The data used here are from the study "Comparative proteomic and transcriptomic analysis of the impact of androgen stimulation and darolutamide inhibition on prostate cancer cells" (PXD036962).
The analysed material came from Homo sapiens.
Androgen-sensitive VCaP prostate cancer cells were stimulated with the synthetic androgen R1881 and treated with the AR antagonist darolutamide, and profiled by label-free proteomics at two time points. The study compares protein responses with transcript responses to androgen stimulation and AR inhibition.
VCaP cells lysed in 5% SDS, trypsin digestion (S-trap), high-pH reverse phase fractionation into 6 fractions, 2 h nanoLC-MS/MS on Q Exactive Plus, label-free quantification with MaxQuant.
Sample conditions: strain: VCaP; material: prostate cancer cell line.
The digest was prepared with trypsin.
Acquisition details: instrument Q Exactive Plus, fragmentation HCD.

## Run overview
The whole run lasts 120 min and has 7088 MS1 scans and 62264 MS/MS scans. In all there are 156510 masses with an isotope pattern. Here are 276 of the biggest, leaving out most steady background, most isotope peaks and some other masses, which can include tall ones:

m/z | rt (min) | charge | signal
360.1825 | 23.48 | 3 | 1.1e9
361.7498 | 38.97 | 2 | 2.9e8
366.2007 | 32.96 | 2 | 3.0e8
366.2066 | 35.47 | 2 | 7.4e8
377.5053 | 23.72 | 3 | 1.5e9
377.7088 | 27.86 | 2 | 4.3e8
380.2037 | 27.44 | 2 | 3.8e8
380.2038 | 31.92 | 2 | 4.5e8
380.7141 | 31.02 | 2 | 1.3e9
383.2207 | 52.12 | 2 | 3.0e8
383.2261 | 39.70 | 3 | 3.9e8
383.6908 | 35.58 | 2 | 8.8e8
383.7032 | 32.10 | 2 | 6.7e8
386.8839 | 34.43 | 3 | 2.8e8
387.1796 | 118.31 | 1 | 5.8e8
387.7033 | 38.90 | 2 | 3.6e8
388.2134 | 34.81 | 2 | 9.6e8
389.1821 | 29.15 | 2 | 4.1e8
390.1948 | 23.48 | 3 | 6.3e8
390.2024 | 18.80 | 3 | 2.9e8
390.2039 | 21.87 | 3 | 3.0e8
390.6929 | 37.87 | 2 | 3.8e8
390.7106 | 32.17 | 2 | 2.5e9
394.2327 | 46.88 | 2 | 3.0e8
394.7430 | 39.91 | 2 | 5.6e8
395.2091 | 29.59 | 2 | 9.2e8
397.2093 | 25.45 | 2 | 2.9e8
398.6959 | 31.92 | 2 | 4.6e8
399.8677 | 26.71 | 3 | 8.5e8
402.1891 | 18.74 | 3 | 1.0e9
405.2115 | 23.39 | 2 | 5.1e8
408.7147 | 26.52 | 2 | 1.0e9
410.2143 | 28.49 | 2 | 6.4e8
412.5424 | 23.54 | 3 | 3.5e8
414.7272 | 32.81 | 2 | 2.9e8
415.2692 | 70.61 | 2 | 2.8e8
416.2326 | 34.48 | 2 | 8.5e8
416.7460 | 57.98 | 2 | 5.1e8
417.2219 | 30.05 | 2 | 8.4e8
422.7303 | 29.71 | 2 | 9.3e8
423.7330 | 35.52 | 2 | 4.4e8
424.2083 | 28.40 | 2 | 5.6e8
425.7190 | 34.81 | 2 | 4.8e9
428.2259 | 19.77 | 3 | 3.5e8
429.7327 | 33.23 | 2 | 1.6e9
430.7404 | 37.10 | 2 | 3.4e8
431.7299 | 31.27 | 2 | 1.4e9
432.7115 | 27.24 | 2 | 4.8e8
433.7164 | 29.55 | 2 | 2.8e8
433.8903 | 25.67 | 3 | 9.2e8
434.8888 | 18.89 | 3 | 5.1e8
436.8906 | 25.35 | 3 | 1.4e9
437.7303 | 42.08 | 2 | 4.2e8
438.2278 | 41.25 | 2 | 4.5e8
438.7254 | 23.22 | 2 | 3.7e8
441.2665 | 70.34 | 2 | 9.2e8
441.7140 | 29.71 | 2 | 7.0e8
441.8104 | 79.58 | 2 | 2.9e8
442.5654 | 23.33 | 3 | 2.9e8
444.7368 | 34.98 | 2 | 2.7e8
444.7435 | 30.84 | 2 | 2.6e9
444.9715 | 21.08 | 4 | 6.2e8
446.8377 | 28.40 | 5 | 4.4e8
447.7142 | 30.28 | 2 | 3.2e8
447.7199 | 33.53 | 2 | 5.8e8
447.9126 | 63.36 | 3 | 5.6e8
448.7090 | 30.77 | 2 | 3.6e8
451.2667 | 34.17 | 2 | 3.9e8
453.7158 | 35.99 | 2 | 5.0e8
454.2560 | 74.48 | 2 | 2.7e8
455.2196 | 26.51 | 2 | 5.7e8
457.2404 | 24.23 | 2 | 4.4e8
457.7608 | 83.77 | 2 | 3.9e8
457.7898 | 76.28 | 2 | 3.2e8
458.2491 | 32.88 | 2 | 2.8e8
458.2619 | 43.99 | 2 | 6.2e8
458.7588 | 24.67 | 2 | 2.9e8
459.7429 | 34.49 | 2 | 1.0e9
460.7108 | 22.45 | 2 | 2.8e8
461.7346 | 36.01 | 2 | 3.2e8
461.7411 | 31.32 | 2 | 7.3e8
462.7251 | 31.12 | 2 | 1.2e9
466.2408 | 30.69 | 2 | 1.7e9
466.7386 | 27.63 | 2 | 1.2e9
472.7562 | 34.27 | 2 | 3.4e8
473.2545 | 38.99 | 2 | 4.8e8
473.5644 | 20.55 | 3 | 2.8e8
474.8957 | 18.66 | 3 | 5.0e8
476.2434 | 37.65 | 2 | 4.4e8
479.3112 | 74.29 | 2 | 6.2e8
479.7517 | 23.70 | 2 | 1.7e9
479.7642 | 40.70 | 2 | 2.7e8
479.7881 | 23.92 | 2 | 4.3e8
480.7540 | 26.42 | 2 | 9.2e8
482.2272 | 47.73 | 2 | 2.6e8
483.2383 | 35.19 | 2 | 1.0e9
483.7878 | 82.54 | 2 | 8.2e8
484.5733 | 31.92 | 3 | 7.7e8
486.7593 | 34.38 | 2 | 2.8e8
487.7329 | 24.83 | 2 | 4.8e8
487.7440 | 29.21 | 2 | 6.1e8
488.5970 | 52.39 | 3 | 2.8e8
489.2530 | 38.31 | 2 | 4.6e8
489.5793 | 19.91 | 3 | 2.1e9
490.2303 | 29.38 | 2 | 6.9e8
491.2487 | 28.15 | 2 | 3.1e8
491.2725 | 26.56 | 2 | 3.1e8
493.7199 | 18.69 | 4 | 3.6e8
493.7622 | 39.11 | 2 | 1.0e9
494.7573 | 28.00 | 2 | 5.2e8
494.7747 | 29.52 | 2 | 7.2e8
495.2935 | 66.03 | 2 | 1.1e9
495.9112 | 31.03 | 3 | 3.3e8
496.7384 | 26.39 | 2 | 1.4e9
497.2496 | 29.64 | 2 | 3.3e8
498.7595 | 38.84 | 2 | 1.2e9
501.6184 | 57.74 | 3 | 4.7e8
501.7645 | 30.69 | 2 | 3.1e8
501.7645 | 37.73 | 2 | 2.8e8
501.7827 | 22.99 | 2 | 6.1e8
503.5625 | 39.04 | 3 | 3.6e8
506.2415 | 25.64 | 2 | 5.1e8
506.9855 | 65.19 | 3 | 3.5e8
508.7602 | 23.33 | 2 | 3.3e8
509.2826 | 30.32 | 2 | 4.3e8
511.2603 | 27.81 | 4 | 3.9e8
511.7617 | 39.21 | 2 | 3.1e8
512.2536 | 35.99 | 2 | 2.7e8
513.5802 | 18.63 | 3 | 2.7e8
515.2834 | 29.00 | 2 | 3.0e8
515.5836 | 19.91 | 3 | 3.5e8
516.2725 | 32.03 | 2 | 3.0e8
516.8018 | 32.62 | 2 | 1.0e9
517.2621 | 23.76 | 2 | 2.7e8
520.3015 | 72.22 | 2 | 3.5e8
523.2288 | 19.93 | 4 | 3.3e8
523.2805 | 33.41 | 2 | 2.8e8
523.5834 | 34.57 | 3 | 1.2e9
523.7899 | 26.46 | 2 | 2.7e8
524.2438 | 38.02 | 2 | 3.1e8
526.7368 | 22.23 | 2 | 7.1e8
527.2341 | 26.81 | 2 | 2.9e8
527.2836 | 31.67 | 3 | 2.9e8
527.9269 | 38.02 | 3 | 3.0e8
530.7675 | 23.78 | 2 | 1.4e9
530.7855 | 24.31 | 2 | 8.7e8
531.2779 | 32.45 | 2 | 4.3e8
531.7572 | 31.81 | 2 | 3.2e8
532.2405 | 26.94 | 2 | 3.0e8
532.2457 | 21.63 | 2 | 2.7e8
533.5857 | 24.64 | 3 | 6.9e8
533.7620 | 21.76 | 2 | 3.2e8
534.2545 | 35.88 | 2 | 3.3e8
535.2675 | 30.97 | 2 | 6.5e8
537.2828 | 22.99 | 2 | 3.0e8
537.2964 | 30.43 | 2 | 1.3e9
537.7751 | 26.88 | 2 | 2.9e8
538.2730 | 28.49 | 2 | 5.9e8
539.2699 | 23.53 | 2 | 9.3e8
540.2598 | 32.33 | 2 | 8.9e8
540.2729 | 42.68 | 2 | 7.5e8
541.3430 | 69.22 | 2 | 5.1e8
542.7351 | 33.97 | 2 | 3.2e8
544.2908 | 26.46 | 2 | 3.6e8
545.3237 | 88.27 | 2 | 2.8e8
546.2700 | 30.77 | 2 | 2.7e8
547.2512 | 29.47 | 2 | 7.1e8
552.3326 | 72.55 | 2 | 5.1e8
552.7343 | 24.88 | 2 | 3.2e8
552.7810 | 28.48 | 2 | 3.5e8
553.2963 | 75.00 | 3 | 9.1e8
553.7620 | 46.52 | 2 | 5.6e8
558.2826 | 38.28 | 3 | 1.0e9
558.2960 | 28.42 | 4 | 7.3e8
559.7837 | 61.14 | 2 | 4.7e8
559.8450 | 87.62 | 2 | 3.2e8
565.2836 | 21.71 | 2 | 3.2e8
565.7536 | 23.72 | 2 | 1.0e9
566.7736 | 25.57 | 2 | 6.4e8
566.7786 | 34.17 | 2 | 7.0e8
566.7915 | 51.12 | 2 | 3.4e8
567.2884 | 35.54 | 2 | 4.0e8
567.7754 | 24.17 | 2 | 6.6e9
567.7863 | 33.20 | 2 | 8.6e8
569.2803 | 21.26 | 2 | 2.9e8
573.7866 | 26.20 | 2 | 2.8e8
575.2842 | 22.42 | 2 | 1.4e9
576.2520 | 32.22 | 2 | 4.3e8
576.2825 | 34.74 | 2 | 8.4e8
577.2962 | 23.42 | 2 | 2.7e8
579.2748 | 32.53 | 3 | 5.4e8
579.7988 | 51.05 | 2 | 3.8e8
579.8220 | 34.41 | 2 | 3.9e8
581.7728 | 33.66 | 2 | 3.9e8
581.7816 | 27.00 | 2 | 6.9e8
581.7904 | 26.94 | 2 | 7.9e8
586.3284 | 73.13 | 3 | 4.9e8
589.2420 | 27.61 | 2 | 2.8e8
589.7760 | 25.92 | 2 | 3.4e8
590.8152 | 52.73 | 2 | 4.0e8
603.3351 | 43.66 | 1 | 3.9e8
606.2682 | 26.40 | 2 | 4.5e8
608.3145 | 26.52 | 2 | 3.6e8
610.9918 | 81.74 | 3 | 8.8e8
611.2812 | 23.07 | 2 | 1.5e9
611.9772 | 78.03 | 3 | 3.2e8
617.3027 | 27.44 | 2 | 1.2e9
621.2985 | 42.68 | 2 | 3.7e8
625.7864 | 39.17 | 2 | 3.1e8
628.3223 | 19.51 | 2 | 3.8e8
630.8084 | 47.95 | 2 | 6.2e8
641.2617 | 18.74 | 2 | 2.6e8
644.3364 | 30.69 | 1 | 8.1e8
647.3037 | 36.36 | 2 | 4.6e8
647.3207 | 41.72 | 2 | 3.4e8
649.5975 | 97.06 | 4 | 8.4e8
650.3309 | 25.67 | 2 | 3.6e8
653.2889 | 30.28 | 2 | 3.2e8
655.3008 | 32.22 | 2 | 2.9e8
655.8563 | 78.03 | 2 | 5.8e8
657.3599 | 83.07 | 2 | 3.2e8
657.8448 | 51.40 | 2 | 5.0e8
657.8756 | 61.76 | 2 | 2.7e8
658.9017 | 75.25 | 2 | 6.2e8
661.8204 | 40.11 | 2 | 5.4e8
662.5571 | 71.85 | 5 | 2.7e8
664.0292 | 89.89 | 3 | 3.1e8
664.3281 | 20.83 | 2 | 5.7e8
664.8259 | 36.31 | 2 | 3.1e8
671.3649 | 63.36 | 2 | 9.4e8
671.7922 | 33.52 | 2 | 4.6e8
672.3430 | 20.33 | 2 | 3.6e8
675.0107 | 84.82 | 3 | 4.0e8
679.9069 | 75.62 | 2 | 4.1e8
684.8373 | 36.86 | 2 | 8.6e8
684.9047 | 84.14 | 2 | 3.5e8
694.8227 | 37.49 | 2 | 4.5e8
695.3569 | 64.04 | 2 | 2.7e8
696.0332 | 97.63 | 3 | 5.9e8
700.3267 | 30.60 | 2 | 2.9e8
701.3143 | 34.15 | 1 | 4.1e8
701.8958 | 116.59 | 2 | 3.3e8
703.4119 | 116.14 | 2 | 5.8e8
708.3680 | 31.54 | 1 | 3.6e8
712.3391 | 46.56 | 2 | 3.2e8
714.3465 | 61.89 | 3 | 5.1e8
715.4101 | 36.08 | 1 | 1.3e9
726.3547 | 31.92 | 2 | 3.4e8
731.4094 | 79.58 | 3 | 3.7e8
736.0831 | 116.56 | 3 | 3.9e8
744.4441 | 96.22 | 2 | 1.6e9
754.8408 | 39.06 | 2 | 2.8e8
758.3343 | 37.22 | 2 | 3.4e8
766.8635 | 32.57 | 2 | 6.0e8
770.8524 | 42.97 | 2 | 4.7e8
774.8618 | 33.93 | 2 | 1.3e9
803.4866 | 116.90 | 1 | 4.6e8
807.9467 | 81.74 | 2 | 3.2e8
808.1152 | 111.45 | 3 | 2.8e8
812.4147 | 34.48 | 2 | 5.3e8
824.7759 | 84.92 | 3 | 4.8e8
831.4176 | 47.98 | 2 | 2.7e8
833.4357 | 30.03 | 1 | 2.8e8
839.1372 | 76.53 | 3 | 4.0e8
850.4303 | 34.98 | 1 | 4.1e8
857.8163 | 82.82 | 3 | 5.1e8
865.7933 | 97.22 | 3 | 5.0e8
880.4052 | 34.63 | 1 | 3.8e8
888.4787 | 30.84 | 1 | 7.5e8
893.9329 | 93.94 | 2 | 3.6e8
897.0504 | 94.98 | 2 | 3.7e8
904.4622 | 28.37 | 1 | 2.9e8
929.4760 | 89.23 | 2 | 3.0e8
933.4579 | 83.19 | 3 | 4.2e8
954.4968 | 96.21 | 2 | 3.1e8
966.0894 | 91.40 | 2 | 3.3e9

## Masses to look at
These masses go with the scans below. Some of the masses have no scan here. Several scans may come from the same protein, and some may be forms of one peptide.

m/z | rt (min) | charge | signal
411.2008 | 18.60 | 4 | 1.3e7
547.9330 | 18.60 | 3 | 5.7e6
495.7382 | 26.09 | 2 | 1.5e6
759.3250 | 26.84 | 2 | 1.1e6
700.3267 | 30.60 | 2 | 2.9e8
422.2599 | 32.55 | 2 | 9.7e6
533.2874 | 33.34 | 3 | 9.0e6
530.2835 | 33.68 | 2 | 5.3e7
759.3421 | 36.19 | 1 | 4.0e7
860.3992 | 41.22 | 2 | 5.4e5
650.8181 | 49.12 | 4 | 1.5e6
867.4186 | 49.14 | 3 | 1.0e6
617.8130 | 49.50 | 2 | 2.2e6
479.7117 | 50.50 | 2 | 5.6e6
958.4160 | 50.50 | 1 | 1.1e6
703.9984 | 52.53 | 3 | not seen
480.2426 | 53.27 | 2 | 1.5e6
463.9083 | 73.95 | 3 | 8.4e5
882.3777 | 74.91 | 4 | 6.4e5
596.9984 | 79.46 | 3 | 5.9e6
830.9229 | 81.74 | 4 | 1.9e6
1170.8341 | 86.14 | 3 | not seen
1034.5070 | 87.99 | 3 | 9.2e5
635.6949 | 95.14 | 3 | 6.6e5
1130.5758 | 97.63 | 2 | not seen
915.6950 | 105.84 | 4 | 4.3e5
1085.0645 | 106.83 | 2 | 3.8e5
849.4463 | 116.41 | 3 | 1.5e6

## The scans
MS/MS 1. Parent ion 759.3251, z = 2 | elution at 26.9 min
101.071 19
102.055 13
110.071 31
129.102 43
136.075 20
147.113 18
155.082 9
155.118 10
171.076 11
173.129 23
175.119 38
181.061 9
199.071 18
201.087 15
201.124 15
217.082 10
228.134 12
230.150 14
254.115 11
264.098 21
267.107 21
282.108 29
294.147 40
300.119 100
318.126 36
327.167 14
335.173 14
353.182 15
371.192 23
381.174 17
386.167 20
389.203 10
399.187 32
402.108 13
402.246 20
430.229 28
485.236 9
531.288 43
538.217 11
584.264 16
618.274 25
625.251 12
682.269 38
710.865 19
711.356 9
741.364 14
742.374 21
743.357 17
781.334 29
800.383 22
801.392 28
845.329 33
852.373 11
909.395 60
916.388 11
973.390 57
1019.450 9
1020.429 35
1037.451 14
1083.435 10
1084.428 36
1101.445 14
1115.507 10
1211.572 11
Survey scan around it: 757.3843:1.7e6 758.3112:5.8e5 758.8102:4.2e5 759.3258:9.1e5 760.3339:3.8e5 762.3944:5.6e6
Rank 1: ESTVQGAYGSEDM[Oxidation]K (99%)
Peak annotations:
imm. Q	101.071
a1	102.055
y1-H2O	129.102
imm. Y	136.075
y1	147.113
b2-H2O	199.071
b2	217.082
y2-CH4SO	230.150
y2	294.147
b3-H2O	300.119
b3	318.126
b4-H2O	399.187
y4	538.217
b6-H2O	584.264
y6-CH4SO	618.274
y5	625.251
y6	682.269
y7-CH4SO	781.334
y7	845.329
y8-CH4SO	852.373
y9-CH4SO	909.395
y9	973.390
y10-CH4SO	1037.451
y10-H2O	1083.435
y10-NH3	1084.428
y10	1101.445

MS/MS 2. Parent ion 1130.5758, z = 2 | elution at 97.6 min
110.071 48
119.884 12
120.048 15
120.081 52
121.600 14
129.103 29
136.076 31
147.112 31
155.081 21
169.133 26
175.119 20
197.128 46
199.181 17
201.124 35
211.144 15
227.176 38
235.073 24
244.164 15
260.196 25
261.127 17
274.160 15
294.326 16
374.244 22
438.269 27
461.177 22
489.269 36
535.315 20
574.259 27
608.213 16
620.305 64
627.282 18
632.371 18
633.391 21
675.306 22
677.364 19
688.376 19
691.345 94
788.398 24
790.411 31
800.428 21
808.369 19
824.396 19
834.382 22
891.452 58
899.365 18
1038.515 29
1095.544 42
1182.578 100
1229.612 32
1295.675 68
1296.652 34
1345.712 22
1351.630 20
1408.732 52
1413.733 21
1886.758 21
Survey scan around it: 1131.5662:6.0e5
Rank 1: LLM[Oxidation]SGGGGYLLSGFTVAMDNLK (99%)
Peak annotations:
imm. F	120.081
y1-H2O	129.103
imm. Y	136.076
y1	147.112
a2	199.181
int. LS	201.124
b2	227.176
int. M[Oxidation]S	235.073
y2	260.196
int. LM[Oxidation]	261.127
y3	374.244
y4	489.269
y5	620.305
y6	691.345
y7	790.411
b9-H2O	834.382
y8	891.452
y9	1038.515
y10	1095.544
y11	1182.578
y12	1295.675
y13	1408.732

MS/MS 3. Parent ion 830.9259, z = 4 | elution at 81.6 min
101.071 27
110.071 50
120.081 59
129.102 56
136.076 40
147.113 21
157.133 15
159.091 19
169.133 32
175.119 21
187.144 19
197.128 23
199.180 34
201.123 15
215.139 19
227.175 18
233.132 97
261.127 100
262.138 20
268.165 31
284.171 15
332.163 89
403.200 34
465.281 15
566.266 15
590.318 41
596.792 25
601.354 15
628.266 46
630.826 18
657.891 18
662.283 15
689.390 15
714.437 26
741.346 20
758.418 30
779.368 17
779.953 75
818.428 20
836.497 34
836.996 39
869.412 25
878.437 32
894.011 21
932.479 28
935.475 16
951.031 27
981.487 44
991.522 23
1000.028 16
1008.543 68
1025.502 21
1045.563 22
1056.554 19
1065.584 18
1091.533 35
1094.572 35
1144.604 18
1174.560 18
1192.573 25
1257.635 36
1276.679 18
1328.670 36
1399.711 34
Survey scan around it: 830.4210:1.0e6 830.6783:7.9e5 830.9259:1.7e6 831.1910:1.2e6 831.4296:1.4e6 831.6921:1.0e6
Rank 1: HTSTSNIQVGLAELTSVSN[Deamidated]HVSSPFELSIHK (50%) or HTSTSNIQVGLAELTSVSNHVSSPFELSIHK selected as M+1 (25%) or something else (25%)
Peak annotations (top candidate):
imm. Q	101.071
imm. H	110.071
imm. F	120.081
y1-H2O	129.102
y1	147.113
y2	284.171
b12-NH3++	596.792
b6	628.266
b7	741.346
b8	869.412
y17++	935.475
b10	1025.502
y19++	1056.554
y10	1144.604
b12-NH3	1192.573

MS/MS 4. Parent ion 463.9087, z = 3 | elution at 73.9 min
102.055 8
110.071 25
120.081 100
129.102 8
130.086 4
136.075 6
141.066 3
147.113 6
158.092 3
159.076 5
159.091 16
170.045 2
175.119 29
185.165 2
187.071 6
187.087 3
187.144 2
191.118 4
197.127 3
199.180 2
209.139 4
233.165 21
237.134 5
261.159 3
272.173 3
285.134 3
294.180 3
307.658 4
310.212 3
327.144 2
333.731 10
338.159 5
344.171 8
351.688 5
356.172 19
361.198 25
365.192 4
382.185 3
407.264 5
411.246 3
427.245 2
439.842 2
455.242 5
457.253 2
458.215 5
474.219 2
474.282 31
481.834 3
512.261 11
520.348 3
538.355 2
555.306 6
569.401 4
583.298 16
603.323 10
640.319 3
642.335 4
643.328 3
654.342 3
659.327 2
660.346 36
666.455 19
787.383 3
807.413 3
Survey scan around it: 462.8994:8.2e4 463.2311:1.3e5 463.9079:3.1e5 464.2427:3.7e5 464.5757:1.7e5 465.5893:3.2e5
Rank 1: AFHVGAFGELWR (99%)
Peak annotations:
imm. E	102.055
imm. H	110.071
imm. F	120.081
y1-NH3	158.092
int. GE-CO	159.076
imm. W	159.091
y1	175.119
int. GE	187.071
a2	191.118
int. HV-CO	209.139
int. HV	237.134
int. FH	285.134
b3-H2O	338.159
y2-NH3	344.171
b3	356.172
y2	361.198
int. HVGA	365.192
a4	427.245
b4	455.242
y3-NH3	457.253
y3	474.282
b5	512.261
a6	555.306
b6	583.298
y4	603.323
y5-H2O	642.335
y5	660.346
b8	787.383
y6	807.413

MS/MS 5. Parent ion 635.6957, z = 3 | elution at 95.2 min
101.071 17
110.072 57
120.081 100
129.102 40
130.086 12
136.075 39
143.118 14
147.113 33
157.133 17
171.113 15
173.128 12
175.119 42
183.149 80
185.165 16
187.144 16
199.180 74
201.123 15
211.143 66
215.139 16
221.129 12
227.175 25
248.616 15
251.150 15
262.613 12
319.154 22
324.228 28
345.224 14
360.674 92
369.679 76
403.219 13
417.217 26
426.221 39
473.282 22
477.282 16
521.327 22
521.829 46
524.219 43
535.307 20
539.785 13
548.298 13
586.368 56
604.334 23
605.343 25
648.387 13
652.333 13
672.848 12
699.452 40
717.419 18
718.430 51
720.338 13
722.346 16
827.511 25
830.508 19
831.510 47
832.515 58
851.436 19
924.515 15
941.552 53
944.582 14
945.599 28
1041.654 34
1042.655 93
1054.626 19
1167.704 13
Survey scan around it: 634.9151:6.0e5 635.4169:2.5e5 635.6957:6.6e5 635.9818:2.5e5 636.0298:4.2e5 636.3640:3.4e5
Rank 1: [Formyl]-RDSHLTLLNQLLQGLR (70%) or RDS[Formyl]HLTLLNQLLQGLR (5%) or something else (25%)
Peak annotations (top candidate):
imm. Q	101.071
imm. H	110.072
y1	175.119
b4++	262.613
b5++	319.154
y3	345.224
b6-H2O++	360.674
b6++	369.679
b7-H2O++	417.217
b7++	426.221
y4	473.282
b4	524.219
b9++	539.785
y5	586.368
y6	699.452
b6-H2O	720.338
y7	827.511
b7	851.436
y8-NH3	924.515
y8	941.552
y9	1054.626

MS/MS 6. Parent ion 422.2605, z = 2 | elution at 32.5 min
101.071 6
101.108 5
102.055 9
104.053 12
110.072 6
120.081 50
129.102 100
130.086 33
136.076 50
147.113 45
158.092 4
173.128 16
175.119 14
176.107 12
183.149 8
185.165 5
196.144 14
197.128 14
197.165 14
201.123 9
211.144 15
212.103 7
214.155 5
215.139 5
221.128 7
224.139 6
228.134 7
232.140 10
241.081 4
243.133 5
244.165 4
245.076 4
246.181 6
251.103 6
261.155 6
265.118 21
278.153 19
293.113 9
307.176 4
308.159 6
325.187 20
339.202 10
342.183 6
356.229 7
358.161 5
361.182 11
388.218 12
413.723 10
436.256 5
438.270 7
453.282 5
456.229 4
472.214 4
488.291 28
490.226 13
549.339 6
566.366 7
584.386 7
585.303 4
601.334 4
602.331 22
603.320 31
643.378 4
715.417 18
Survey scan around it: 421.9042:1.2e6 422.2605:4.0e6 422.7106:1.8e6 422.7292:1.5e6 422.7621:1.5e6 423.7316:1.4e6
Rank 1: KINNLNK (85%) or something else (15%)
Peak annotations:
a1	101.108
y1-H2O	129.102
y1-NH3	130.086
y1	147.113
y2	261.155
b3-NH3	339.202
b3	356.229
y4	488.291
y5-NH3	585.303
y5	602.331
y6	715.417

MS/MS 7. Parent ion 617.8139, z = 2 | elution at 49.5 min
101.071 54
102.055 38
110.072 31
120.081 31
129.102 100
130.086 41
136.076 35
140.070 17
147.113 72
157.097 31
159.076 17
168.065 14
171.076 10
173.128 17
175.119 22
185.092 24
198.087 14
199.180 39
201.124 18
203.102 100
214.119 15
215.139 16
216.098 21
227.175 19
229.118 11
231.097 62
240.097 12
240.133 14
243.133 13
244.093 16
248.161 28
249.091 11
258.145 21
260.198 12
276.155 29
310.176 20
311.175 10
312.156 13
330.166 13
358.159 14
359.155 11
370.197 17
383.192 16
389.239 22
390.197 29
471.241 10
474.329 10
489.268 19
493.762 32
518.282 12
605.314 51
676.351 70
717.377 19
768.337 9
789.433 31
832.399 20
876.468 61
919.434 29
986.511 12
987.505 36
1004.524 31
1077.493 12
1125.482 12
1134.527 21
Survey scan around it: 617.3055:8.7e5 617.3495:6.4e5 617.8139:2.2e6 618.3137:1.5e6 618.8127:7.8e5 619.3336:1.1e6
Rank 1: TEQSLASELEK (99%)
Peak annotations:
imm. Q	101.071
imm. E	102.055
y1-H2O	129.102
y1-NH3	130.086
y1	147.113
int. AS	159.076
int. SL-CO	173.128
int. QS-H2O	198.087
int. SL	201.124
a2	203.102
int. EL-CO	215.139
int. QS	216.098
b2	231.097
int. EL	243.133
y2-H2O	258.145
y2	276.155
y6-NH3++	330.166
b3	359.155
y3	389.239
y9-H2O++	493.762
y4	518.282
y5	605.314
y6	676.351
y7	789.433
y8	876.468
y9-H2O	986.511
y9-NH3	987.505
y9	1004.524

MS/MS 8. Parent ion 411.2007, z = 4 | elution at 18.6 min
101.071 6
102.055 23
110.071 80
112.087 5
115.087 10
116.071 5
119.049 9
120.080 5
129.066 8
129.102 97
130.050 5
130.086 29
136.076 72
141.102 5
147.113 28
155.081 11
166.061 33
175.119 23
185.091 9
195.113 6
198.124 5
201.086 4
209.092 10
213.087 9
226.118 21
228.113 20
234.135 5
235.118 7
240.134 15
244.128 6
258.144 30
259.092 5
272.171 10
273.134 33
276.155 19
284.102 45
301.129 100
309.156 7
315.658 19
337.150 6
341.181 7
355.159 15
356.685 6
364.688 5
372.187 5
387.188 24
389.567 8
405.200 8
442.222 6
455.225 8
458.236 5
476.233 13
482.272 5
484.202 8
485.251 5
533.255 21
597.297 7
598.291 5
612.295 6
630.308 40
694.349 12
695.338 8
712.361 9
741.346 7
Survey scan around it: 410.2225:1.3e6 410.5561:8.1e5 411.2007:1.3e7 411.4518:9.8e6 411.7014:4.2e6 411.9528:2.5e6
Rank 1: YHPDKNKEPGAEEK (99%)
Peak annotations:
int. GA-CO	101.071
imm. E	102.055
imm. H	110.071
int. GA	129.066
y1-H2O	129.102
y1-NH3	130.086
imm. Y	136.076
y1	147.113
int. PG	155.081
int. PD-CO	185.091
int. AE	201.086
int. PD	213.087
int. PGA	226.118
int. HP	235.118
int. DK	244.128
y2-H2O	258.144
int. EE	259.092
a2	273.134
y2	276.155
b2	301.129
y6++	315.658
int. PDK	341.181
int. EPGA	355.159
int. NKE	372.187
y3-H2O	387.188
y3	405.200
b7++	442.222
int. PDKN	455.225
y4	476.233
int. PGAEE	484.202
y5	533.255
y6-H2O	612.295
y6	630.308
int. PDKNKE	712.361
y7-H2O	741.346

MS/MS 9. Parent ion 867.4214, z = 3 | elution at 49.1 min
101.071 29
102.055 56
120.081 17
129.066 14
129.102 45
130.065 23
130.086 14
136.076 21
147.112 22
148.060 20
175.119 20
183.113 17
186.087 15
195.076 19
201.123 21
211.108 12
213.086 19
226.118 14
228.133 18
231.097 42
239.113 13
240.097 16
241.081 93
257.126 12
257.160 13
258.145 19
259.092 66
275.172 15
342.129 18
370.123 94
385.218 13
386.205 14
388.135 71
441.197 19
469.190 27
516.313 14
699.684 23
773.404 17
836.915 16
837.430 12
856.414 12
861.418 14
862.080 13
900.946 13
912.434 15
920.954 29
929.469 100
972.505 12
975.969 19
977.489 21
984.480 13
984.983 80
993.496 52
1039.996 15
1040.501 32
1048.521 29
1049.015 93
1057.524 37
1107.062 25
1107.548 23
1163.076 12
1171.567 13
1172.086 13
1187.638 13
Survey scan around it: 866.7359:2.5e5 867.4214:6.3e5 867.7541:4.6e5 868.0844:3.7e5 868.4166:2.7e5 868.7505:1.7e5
Rank 1: EEEVQQGQQDLEKEREELQQK (99%)
Peak annotations:
imm. Q	101.071
a1	102.055
y1-H2O	129.102
y1-NH3	130.086
y1	147.112
int. QG	186.087
int. VQ	228.133
a2	231.097
b2-H2O	241.081
int. QQ	257.126
y2-H2O	257.160
y2-NH3	258.145
b2	259.092
y2	275.172
b3-H2O	370.123
y3-H2O	385.218
y3-NH3	386.205
b3	388.135
b4-H2O	469.190
y4	516.313
y13++	836.915
precursor-H2O+++	861.418
y14++	900.946
y15-NH3++	920.954
y15++	929.469
y16-H2O++	984.480
y16-NH3++	984.983
y16++	993.496
y17-H2O++	1048.521
y17-NH3++	1049.015
y17++	1057.524
y18++	1107.062
y19-NH3++	1163.076
y19++	1171.567
y9	1187.638

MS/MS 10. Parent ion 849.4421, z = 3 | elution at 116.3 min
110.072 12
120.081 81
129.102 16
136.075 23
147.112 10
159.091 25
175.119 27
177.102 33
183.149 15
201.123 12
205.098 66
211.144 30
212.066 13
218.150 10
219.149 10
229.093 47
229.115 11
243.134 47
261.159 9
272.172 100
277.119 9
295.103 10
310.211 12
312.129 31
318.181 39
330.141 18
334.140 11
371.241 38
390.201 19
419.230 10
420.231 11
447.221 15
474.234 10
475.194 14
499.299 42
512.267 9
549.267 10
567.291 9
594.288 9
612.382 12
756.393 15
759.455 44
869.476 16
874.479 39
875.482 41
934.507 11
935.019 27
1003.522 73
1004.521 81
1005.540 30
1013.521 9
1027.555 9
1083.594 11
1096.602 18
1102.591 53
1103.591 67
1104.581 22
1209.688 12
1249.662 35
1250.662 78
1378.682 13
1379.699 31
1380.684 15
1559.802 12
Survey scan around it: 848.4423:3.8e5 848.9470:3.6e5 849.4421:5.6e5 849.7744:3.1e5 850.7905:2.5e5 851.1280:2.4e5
Rank 1: NNTYWPLVSDFINILSHQSVAK (90%)
Peak annotations:
imm. H	110.072
imm. F	120.081
y1-H2O	129.102
imm. Y	136.075
y1	147.112
imm. W	159.091
y2-NH3	201.123
b2-NH3	212.066
y2	218.150
b2	229.093
int. PLV	310.211
b3-H2O	312.129
b3	330.141
b4-H2O	475.194
int. PLVSD	512.267
y7	756.393
y8	869.476
y17++	934.507
y18++	1027.555
y10	1096.602
y11	1209.688
Probably mixed in: GFLEFVEDFIQVPR (2+), giving y1 175.119, b2 205.098, y2 272.172, b3 318.181, y3 371.241, b4 447.221, y4 499.299, b5 594.288, y5 612.382, y7 874.479, y8 1003.522, y9 1102.591

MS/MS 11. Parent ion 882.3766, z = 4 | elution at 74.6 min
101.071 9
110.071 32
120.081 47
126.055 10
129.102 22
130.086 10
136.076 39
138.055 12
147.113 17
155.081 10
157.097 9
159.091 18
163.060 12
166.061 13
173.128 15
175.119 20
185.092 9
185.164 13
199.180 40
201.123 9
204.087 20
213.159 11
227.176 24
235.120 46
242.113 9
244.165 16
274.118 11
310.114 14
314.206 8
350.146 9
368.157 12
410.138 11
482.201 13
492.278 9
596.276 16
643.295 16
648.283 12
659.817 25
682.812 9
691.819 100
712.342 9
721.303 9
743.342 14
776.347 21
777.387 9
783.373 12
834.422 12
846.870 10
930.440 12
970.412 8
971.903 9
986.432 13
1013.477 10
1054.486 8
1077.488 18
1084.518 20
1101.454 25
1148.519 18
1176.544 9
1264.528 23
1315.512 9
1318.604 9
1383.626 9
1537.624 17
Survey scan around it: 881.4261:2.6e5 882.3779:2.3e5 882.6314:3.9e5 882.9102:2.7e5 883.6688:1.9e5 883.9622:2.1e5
Rank 1: GSGPSGGSGGGAN[Deamidated]GTSFSYTFHGDPHAM[Oxidation]FAEFFGGR selected as M+1 (85%) or GSGPSGGSGGGANGTSFSYTFHGDPHAM[Oxidation]FAEFFGGR selected as M+2 (5%)
Peak annotations (top candidate):
imm. H	110.071
imm. F	120.081
imm. Y	136.076
y1	175.119
int. SGP	242.113
int. HGD	310.114
int. DPH	350.146
b5-H2O	368.157
b7-H2O	482.201
y11++	643.295
y12-CH4SO++	659.817
y12-H2O++	682.812
y12++	691.819
y6	712.342
y7	783.373
y8	930.440
y17++	970.412
y9-CH4SO	1013.477
y9	1077.488
y10-CH4SO	1084.518
y10	1148.519
y14-NH3	1537.624

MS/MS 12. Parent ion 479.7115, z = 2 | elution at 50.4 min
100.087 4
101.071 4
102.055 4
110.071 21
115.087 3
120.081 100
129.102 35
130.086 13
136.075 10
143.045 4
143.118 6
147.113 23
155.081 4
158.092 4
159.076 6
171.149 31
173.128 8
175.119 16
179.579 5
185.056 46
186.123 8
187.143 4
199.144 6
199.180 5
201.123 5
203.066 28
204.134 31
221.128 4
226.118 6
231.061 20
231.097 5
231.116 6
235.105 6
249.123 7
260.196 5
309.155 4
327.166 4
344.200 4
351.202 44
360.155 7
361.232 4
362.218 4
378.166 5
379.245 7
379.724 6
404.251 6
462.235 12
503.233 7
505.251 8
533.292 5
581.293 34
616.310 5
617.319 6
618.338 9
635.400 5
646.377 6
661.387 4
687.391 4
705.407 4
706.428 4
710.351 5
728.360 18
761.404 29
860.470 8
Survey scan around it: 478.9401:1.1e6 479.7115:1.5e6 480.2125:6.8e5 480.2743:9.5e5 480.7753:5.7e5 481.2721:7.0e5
Rank 1: DDFTEFGK (99%)
Peak annotations:
imm. E	102.055
imm. F	120.081
y1-H2O	129.102
y1-NH3	130.086
y1	147.113
y2-H2O	186.123
a2	203.066
y2	204.134
int. FT-CO	221.128
b2	231.061
int. TE	231.097
int. FT	249.123
y3	351.202
int. FTE-H2O	360.155
int. FTE	378.166
y4-H2O	462.235
y5	581.293
y6-H2O	710.351
y6	728.360

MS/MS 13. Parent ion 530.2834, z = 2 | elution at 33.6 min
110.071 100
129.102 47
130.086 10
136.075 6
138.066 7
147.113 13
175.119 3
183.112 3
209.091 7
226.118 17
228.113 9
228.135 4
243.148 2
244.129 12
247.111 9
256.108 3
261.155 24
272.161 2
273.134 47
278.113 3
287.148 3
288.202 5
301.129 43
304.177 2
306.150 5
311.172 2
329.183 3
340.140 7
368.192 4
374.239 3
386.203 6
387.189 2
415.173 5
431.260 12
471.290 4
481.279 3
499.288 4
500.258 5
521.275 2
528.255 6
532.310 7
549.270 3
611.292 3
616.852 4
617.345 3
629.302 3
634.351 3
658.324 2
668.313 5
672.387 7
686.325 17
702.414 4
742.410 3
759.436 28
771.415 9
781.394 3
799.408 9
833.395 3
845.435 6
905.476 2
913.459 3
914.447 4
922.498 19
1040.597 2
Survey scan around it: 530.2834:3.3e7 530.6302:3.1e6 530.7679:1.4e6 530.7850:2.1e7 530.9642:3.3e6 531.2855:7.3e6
Rank 1: HYGGLTGLNK (99%)
Peak annotations:
imm. H	110.071
y1-H2O	129.102
y1-NH3	130.086
imm. Y	136.075
y1	147.113
int. LN	228.135
y2-NH3	244.129
y2	261.155
int. GLT	272.161
a2	273.134
int. YGG	278.113
b2	301.129
b6-H2O++	306.150
int. GGLT	329.183
b3-H2O	340.140
y3	374.239
int. TGLN	386.203
b4	415.173
y4	431.260
a5	500.258
precursor-H2O++	521.275
b5	528.255
y5	532.310
b6-H2O	611.292
b6	629.302
b7-H2O	668.313
b7	686.325
y7	702.414
y8-NH3	742.410
y8	759.436
a8	771.415
b8-H2O	781.394
b8	799.408
y9-NH3	905.476
b9	913.459
y9	922.498

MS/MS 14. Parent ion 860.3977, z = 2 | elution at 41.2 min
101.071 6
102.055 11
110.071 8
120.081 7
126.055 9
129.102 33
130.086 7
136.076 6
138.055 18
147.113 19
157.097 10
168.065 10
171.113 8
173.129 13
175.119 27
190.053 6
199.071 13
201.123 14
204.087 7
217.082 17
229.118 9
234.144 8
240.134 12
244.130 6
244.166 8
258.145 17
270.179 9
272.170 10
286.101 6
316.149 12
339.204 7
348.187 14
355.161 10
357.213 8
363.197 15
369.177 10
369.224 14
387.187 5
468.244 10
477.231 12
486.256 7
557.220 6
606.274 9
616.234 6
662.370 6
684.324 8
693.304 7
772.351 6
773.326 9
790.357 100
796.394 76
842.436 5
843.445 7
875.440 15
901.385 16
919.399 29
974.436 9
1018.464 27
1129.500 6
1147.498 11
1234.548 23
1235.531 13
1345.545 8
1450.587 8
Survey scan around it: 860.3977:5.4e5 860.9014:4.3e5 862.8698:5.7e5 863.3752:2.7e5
Rank 1: VGLSESEVEPSEENSK (99%)
Peak annotations:
imm. E	102.055
a2	129.102
y1-NH3	130.086
y1	147.113
b2	157.097
int. GL	171.113
int. LS-CO	173.129
int. SE-H2O	199.071
int. LS	201.123
int. SE	217.082
int. EV	229.118
y2	234.144
int. GLS-H2O	240.134
int. GLS	258.145
b3	270.179
int. SEV	316.149
b4-H2O	339.204
y3	348.187
b4	357.213
int. GLSE	387.187
b5-H2O	468.244
y4	477.231
b5	486.256
int. PSEEN	557.220
y5	606.274
b7-H2O	684.324
y6	693.304
y7-H2O	772.351
y7-NH3	773.326
y7	790.357
y8-H2O	901.385
y8	919.399
y9	1018.464
y10-H2O	1129.500
y10	1147.498
y11	1234.548

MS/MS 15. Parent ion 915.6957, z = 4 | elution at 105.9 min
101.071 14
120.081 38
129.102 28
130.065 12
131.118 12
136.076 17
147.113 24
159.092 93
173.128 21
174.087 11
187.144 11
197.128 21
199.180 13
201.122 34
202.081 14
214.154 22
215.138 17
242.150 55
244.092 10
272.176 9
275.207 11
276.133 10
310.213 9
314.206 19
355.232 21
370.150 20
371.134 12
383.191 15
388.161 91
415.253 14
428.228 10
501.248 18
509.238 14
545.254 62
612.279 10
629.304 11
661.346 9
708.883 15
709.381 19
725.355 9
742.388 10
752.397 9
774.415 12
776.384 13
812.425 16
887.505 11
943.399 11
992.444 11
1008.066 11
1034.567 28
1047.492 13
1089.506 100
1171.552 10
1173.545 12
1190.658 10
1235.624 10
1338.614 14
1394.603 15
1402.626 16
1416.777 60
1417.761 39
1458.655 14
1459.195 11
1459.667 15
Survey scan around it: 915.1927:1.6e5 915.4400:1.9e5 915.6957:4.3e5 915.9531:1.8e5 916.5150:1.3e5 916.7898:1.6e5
Rank 1: NSWIQIIQDTINTLNRDEDEGIPSENEEEKK selected as M+2 (45%) or NSWIQIIQDTIN[Deamidated]TLNRDEDEGIPSENEEEKK selected as M+1 (20%) or NSWIQIIQDTINTLN[Deamidated]RDEDEGIPSENEEEKK selected as M+1 (15%) or NSWIQIIQ[Deamidated]DTINTLNRDEDEGIPSENEEEKK selected as M+1 (5%)
Peak annotations (top candidate):
imm. Q	101.071
y1-H2O	129.102
y1	147.113
imm. W	159.092
a2	174.087
b2	202.081
y2	275.207
int. IQI	355.232
b3-H2O	370.150
b3-NH3	371.134
b3	388.161
int. WIQ	428.228
b4	501.248
y9++	545.254
b5-NH3	612.279
b5	629.304
b6-NH3	725.355
b6	742.388
y6	776.384
y8	992.444
y9	1089.506
y20++	1173.545

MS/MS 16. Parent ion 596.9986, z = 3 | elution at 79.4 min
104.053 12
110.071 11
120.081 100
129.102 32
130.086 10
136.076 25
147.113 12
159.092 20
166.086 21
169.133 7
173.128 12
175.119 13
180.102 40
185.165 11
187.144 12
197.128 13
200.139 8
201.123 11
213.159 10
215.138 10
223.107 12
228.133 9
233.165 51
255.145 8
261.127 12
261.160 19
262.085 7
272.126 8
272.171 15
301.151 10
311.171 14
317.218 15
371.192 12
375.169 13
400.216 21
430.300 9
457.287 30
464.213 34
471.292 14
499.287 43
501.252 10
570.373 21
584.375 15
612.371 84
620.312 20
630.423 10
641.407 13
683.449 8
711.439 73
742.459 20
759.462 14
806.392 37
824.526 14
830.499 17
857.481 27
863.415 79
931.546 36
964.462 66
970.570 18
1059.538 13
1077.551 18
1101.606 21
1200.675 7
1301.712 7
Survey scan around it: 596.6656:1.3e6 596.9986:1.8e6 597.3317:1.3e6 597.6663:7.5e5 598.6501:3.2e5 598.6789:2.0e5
Rank 1: IM[Oxidation]NLTVMLDTALGKPR (99%)
Peak annotations:
imm. M	104.053
y1	175.119
b2-CH4SO	197.128
y2-NH3	255.145
b2	261.127
y2	272.171
b3-CH4SO	311.171
b3	375.169
y4	457.287
y5	570.373
y6	641.407
y7	742.459
y8	857.481
y9	970.570
y10	1101.606
y11	1200.675
y12	1301.712
Probably mixed in: LFTAESLIGLK (2+), giving y1 147.113, b2 261.160, y3 317.218, y4 430.300, y7 759.462, y8 830.499, y9 931.546

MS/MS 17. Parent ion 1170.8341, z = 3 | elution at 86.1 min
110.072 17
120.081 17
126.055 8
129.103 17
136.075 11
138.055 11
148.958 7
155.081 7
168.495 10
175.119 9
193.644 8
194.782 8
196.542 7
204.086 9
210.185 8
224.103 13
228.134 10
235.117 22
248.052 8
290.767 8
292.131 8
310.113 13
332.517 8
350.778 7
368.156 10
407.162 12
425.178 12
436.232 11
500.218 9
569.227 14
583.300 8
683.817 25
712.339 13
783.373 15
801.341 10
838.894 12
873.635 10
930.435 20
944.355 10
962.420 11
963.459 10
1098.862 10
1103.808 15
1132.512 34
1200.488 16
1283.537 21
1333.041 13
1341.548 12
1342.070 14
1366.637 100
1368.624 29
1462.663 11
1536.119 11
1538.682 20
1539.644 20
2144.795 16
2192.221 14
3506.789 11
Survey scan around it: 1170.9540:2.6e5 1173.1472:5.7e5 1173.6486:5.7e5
Rank 1: GSGPSGGSGGGAN[Deamidated]GTSFSYTFHGDPHAMFAEFFGGR selected as M+1 (90%)
Peak annotations:
imm. H	110.072
imm. F	120.081
imm. Y	136.075
int. GP	155.081
y1	175.119
int. PH	235.117
int. HGD	310.113
b5-H2O	368.156
b6-H2O	425.178
y4	436.232
b7	500.218
b8-H2O	569.227
y5	583.300
y12++	683.817
y6	712.339
y7	783.373
y8	930.435
b13	944.355
y17++	962.420
y10	1132.512
y12	1366.637
y14	1538.682

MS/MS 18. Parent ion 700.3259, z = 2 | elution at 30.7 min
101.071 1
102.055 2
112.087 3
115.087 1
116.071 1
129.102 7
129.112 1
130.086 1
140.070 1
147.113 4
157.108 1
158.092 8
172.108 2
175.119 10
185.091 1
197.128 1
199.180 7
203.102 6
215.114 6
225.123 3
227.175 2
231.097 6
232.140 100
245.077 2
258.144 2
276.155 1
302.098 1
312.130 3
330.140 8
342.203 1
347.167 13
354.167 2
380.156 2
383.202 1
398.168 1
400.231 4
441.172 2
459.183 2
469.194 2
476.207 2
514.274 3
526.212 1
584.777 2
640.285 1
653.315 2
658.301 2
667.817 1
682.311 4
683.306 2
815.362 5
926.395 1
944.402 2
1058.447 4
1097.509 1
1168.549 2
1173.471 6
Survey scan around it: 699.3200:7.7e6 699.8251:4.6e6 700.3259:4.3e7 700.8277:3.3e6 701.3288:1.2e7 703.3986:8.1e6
Rank 1: LLDNEDGENPQR (99%)
Peak annotations:
imm. Q	101.071
imm. E	102.055
imm. R-NH3	112.087
imm. R	129.112
y1-H2O	157.108
y1-NH3	158.092
y1	175.119
a2	199.180
b2	227.175
int. EDG	302.098
b3	342.203
y3-NH3	383.202
int. GENP	398.168
y3	400.231
y4	514.274
b6-H2O	682.311
y6-NH3	683.306
y7	815.362
y8-H2O	926.395
y8	944.402
y9	1058.447
y10	1173.471

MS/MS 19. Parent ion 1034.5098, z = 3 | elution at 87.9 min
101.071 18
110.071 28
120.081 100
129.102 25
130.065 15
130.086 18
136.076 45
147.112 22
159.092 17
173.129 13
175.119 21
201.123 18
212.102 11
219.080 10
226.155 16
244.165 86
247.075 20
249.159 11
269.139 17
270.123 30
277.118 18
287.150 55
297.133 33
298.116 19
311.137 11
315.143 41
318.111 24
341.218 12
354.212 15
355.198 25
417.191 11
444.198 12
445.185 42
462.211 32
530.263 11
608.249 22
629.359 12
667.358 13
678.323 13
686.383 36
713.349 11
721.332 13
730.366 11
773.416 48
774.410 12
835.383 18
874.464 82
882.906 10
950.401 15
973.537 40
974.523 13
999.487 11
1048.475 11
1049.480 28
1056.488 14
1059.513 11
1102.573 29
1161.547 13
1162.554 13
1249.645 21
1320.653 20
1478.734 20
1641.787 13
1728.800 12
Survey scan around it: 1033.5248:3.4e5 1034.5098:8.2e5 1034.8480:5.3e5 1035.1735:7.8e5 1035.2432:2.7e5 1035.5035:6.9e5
Rank 1: QWFYLDNVIGHSYGTAFEVTSGGSLQPK (99%)
Peak annotations:
a1	101.071
imm. H	110.071
imm. F	120.081
y1-H2O	129.102
y1-NH3	130.086
imm. Y	136.076
y1	147.112
imm. W	159.092
int. VT-CO	173.129
int. VT	201.123
y2-H2O	226.155
y2	244.165
int. FE	277.118
a2	287.150
b2-H2O	297.133
b2-NH3	298.116
int. FY	311.137
b2	315.143
y3-H2O	354.212
y3-NH3	355.198
b3-H2O	444.198
b3-NH3	445.185
b3	462.211
b4-NH3	608.249
y6	629.359
b11-H2O++	678.323
y7	686.383
b5-NH3	721.332
y8	773.416
b6-H2O	835.383
y9	874.464
b15-NH3++	882.906
b7-NH3	950.401
y10	973.537
b8-H2O	1048.475
b8-NH3	1049.480
b18-NH3++	1056.488
y21-NH3++	1059.513
y11	1102.573
b9-NH3	1162.554
y12	1249.645
y13	1320.653
y15	1478.734
y16	1641.787

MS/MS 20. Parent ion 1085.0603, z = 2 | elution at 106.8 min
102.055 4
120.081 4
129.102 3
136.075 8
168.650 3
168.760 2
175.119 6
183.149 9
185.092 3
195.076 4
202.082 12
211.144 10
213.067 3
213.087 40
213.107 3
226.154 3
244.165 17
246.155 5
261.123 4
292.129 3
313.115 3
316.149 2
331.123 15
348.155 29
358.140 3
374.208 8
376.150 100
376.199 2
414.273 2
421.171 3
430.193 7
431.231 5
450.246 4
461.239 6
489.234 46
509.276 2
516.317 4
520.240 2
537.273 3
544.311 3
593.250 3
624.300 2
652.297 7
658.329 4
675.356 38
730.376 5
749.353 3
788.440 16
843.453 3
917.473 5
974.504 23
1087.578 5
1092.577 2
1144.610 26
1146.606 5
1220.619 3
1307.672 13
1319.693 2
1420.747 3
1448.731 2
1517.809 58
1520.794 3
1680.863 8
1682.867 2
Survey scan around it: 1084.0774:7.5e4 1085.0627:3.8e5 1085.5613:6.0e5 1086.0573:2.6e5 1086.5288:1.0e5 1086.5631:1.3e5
Rank 1: [Formyl]-SPYLYPLYGLGELPQGFAR (90%)
Peak annotations:
imm. E	102.055
imm. F	120.081
imm. Y	136.075
y1	175.119
int. PL-CO	183.149
a2	185.092
b2-H2O	195.076
int. PL	211.144
b2	213.087
y2	246.155
int. PY	261.123
a3	348.155
b3-H2O	358.140
int. PYL	374.208
b3	376.150
y3-NH3	376.199
int. PLYG	431.231
y4	450.246
a4	461.239
b4	489.234
int. PYLY	537.273
int. PLYGL	544.311
a5	624.300
b5	652.297
y6-NH3	658.329
y6	675.356
b6	749.353
y7	788.440
y9	974.504
y10	1087.578
y11	1144.610
y12	1307.672
y13	1420.747
y14	1517.809
y15	1680.863

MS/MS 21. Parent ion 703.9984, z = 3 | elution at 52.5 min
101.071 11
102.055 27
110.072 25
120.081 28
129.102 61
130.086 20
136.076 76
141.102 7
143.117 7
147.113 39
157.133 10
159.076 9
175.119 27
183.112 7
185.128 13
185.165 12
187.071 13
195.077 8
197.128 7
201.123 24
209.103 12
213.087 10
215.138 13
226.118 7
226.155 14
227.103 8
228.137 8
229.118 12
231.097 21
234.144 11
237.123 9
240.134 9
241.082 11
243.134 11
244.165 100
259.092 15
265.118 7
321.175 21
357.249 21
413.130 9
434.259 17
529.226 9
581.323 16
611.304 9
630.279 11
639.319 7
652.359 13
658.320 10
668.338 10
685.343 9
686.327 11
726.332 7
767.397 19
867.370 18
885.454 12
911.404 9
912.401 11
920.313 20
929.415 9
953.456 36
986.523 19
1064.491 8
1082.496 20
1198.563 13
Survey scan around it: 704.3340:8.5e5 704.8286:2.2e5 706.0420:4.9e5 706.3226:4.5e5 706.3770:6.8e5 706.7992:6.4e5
Rank 1: QKELEN[Deamidated]GEVEGEDAFLSSK (85%) or something else (15%)
Peak annotations:
a1	101.071
imm. E	102.055
b2-H2O++	120.081
y1-H2O	129.102
y1-NH3	130.086
y1	147.113
y2	234.144
b2-NH3	240.134
y3	321.175
y4	434.259
y5	581.323
b5-NH3	611.304
y6	652.359
b6-NH3	726.332
y7	767.397
b8-H2O	911.404
b8-NH3	912.401
b8	929.415
y9	953.456
y10-H2O	1064.491
y10	1082.496

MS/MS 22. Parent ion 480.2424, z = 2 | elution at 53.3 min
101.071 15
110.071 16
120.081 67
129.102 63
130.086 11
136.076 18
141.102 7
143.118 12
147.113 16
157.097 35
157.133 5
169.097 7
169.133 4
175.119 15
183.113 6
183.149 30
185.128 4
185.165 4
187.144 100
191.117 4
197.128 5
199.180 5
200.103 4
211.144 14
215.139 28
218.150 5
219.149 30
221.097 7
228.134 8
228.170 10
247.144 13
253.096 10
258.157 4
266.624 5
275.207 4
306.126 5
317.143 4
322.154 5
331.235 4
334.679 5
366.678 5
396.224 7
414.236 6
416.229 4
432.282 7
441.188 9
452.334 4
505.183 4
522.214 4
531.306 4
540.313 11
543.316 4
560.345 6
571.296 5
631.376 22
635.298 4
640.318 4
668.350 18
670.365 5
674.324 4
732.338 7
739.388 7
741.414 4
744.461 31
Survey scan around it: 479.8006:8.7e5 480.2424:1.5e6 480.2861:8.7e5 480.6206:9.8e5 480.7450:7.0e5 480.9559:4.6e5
Rank 1: no confident match

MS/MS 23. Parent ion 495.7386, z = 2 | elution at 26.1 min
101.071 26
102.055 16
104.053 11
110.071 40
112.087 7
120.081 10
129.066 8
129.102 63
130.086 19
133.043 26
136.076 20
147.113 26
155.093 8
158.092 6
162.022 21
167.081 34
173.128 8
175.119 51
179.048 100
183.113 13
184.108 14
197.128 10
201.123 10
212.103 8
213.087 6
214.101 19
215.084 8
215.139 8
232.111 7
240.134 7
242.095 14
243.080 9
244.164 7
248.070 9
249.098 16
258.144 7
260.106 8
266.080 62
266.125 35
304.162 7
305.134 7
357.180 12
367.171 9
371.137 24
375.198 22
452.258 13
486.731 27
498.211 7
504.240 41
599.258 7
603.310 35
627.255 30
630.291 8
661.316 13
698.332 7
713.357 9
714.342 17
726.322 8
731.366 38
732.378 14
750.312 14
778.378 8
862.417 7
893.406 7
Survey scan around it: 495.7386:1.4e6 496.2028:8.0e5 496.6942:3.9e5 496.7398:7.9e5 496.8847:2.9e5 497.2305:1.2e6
Rank 1: QMQVEAER (99%)
Peak annotations:
a1	101.071
imm. E	102.055
imm. M	104.053
imm. R-NH3	112.087
y1-NH3	158.092
y1	175.119
a2	232.111
b2-H2O	242.095
b2-NH3	243.080
b2	260.106
y2	304.162
y6-H2O++	357.180
b3-NH3	371.137
y3	375.198
precursor-H2O++	486.731
y4	504.240
y5	603.310
y6-H2O	713.357
y6-NH3	714.342
y6	731.366
y7	862.417

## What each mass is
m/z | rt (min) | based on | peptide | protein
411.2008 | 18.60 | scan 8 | YHPDKNKEPGAEEK | DNAJB1
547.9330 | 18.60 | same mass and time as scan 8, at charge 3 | YHPDKNKEPGAEEK | DNAJB1
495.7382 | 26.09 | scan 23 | QMQVEAER | STOML2
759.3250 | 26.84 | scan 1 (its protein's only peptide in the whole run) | ESTVQGAYGSEDM[Oxidation]K | GTF2E1 (rests on one peptide)
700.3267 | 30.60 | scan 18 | LLDNEDGENPQR | MED12
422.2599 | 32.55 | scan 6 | KINNLNK | KIFBP (or a close relative)
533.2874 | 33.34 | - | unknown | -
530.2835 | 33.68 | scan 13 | HYGGLTGLNK | PGAM1 (or a close relative)
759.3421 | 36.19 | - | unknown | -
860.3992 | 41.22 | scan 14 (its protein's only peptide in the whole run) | VGLSESEVEPSEENSK | CGRRF1 (rests on one peptide)
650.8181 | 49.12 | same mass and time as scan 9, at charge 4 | EEEVQQGQQDLEKEREELQQK | AKAP13
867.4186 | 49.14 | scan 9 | EEEVQQGQQDLEKEREELQQK | AKAP13
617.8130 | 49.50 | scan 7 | TEQSLASELEK | LUZP1
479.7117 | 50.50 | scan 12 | DDFTEFGK | EIF3J
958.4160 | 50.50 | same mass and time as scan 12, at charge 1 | DDFTEFGK | EIF3J
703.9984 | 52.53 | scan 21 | QKELEN[Deamidated]GEVEGEDAFLSSK | LUZP1
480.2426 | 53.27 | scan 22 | unknown | -
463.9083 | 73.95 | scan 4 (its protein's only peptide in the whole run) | AFHVGAFGELWR | SNAPC3 (rests on one peptide)
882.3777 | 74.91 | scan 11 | GSGPSGGSGGGAN[Deamidated]GTSFSYTFHGDPHAM[Oxidation]FAEFFGGR selected as M+1 | DNAJB1
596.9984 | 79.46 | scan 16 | IM[Oxidation]NLTVMLDTALGKPR | NUDCD1
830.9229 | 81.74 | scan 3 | HTSTSNIQVGLAELTSVSN[Deamidated]HVSSPFELSIHK (uncertain) | LUZP1, if the peptide is right
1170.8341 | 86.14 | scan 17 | GSGPSGGSGGGAN[Deamidated]GTSFSYTFHGDPHAMFAEFFGGR selected as M+1 | DNAJB1
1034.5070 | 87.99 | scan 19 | QWFYLDNVIGHSYGTAFEVTSGGSLQPK | TRMT6
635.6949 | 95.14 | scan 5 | [Formyl]-RDSHLTLLNQLLQGLR (uncertain) | MRPL17, if the peptide is right
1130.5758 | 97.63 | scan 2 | LLM[Oxidation]SGGGGYLLSGFTVAMDNLK | TRMT6
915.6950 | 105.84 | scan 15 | NSWIQIIQDTINTLNRDEDEGIPSENEEEKK selected as M+2 (uncertain) | AKAP13
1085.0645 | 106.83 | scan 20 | [Formyl]-SPYLYPLYGLGELPQGFAR | GDI2 (or a close relative)
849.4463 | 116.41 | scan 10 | NNTYWPLVSDFINILSHQSVAK | UBR3

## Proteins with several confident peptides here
- Scans 2 and 19: 2 peptides of tRNA (adenine(58)-N(1))-methyltransferase non-catalytic subunit TRM6 (TRMT6, Q9UJA5). These scans cover residues 50-77 and 444-465 of its 497 residues.
- Scans 7 and 21: 2 peptides of Leucine zipper protein 1 (LUZP1, Q86V48). These scans cover residues 175-185 and 350-368 of its 1076 residues. Scan 3 may belong here too.
- Scans 8, 11 and 17: 2 peptides of DnaJ homolog subfamily B member 1 (DNAJB1, P25685). These scans cover residues 31-44 and 74-109 of its 340 residues.
- Scans 9 and 15: 2 peptides of A-kinase anchor protein 13 (AKAP13, Q12802). These scans cover residues 2322-2352 and 2623-2643 of its 2813 residues.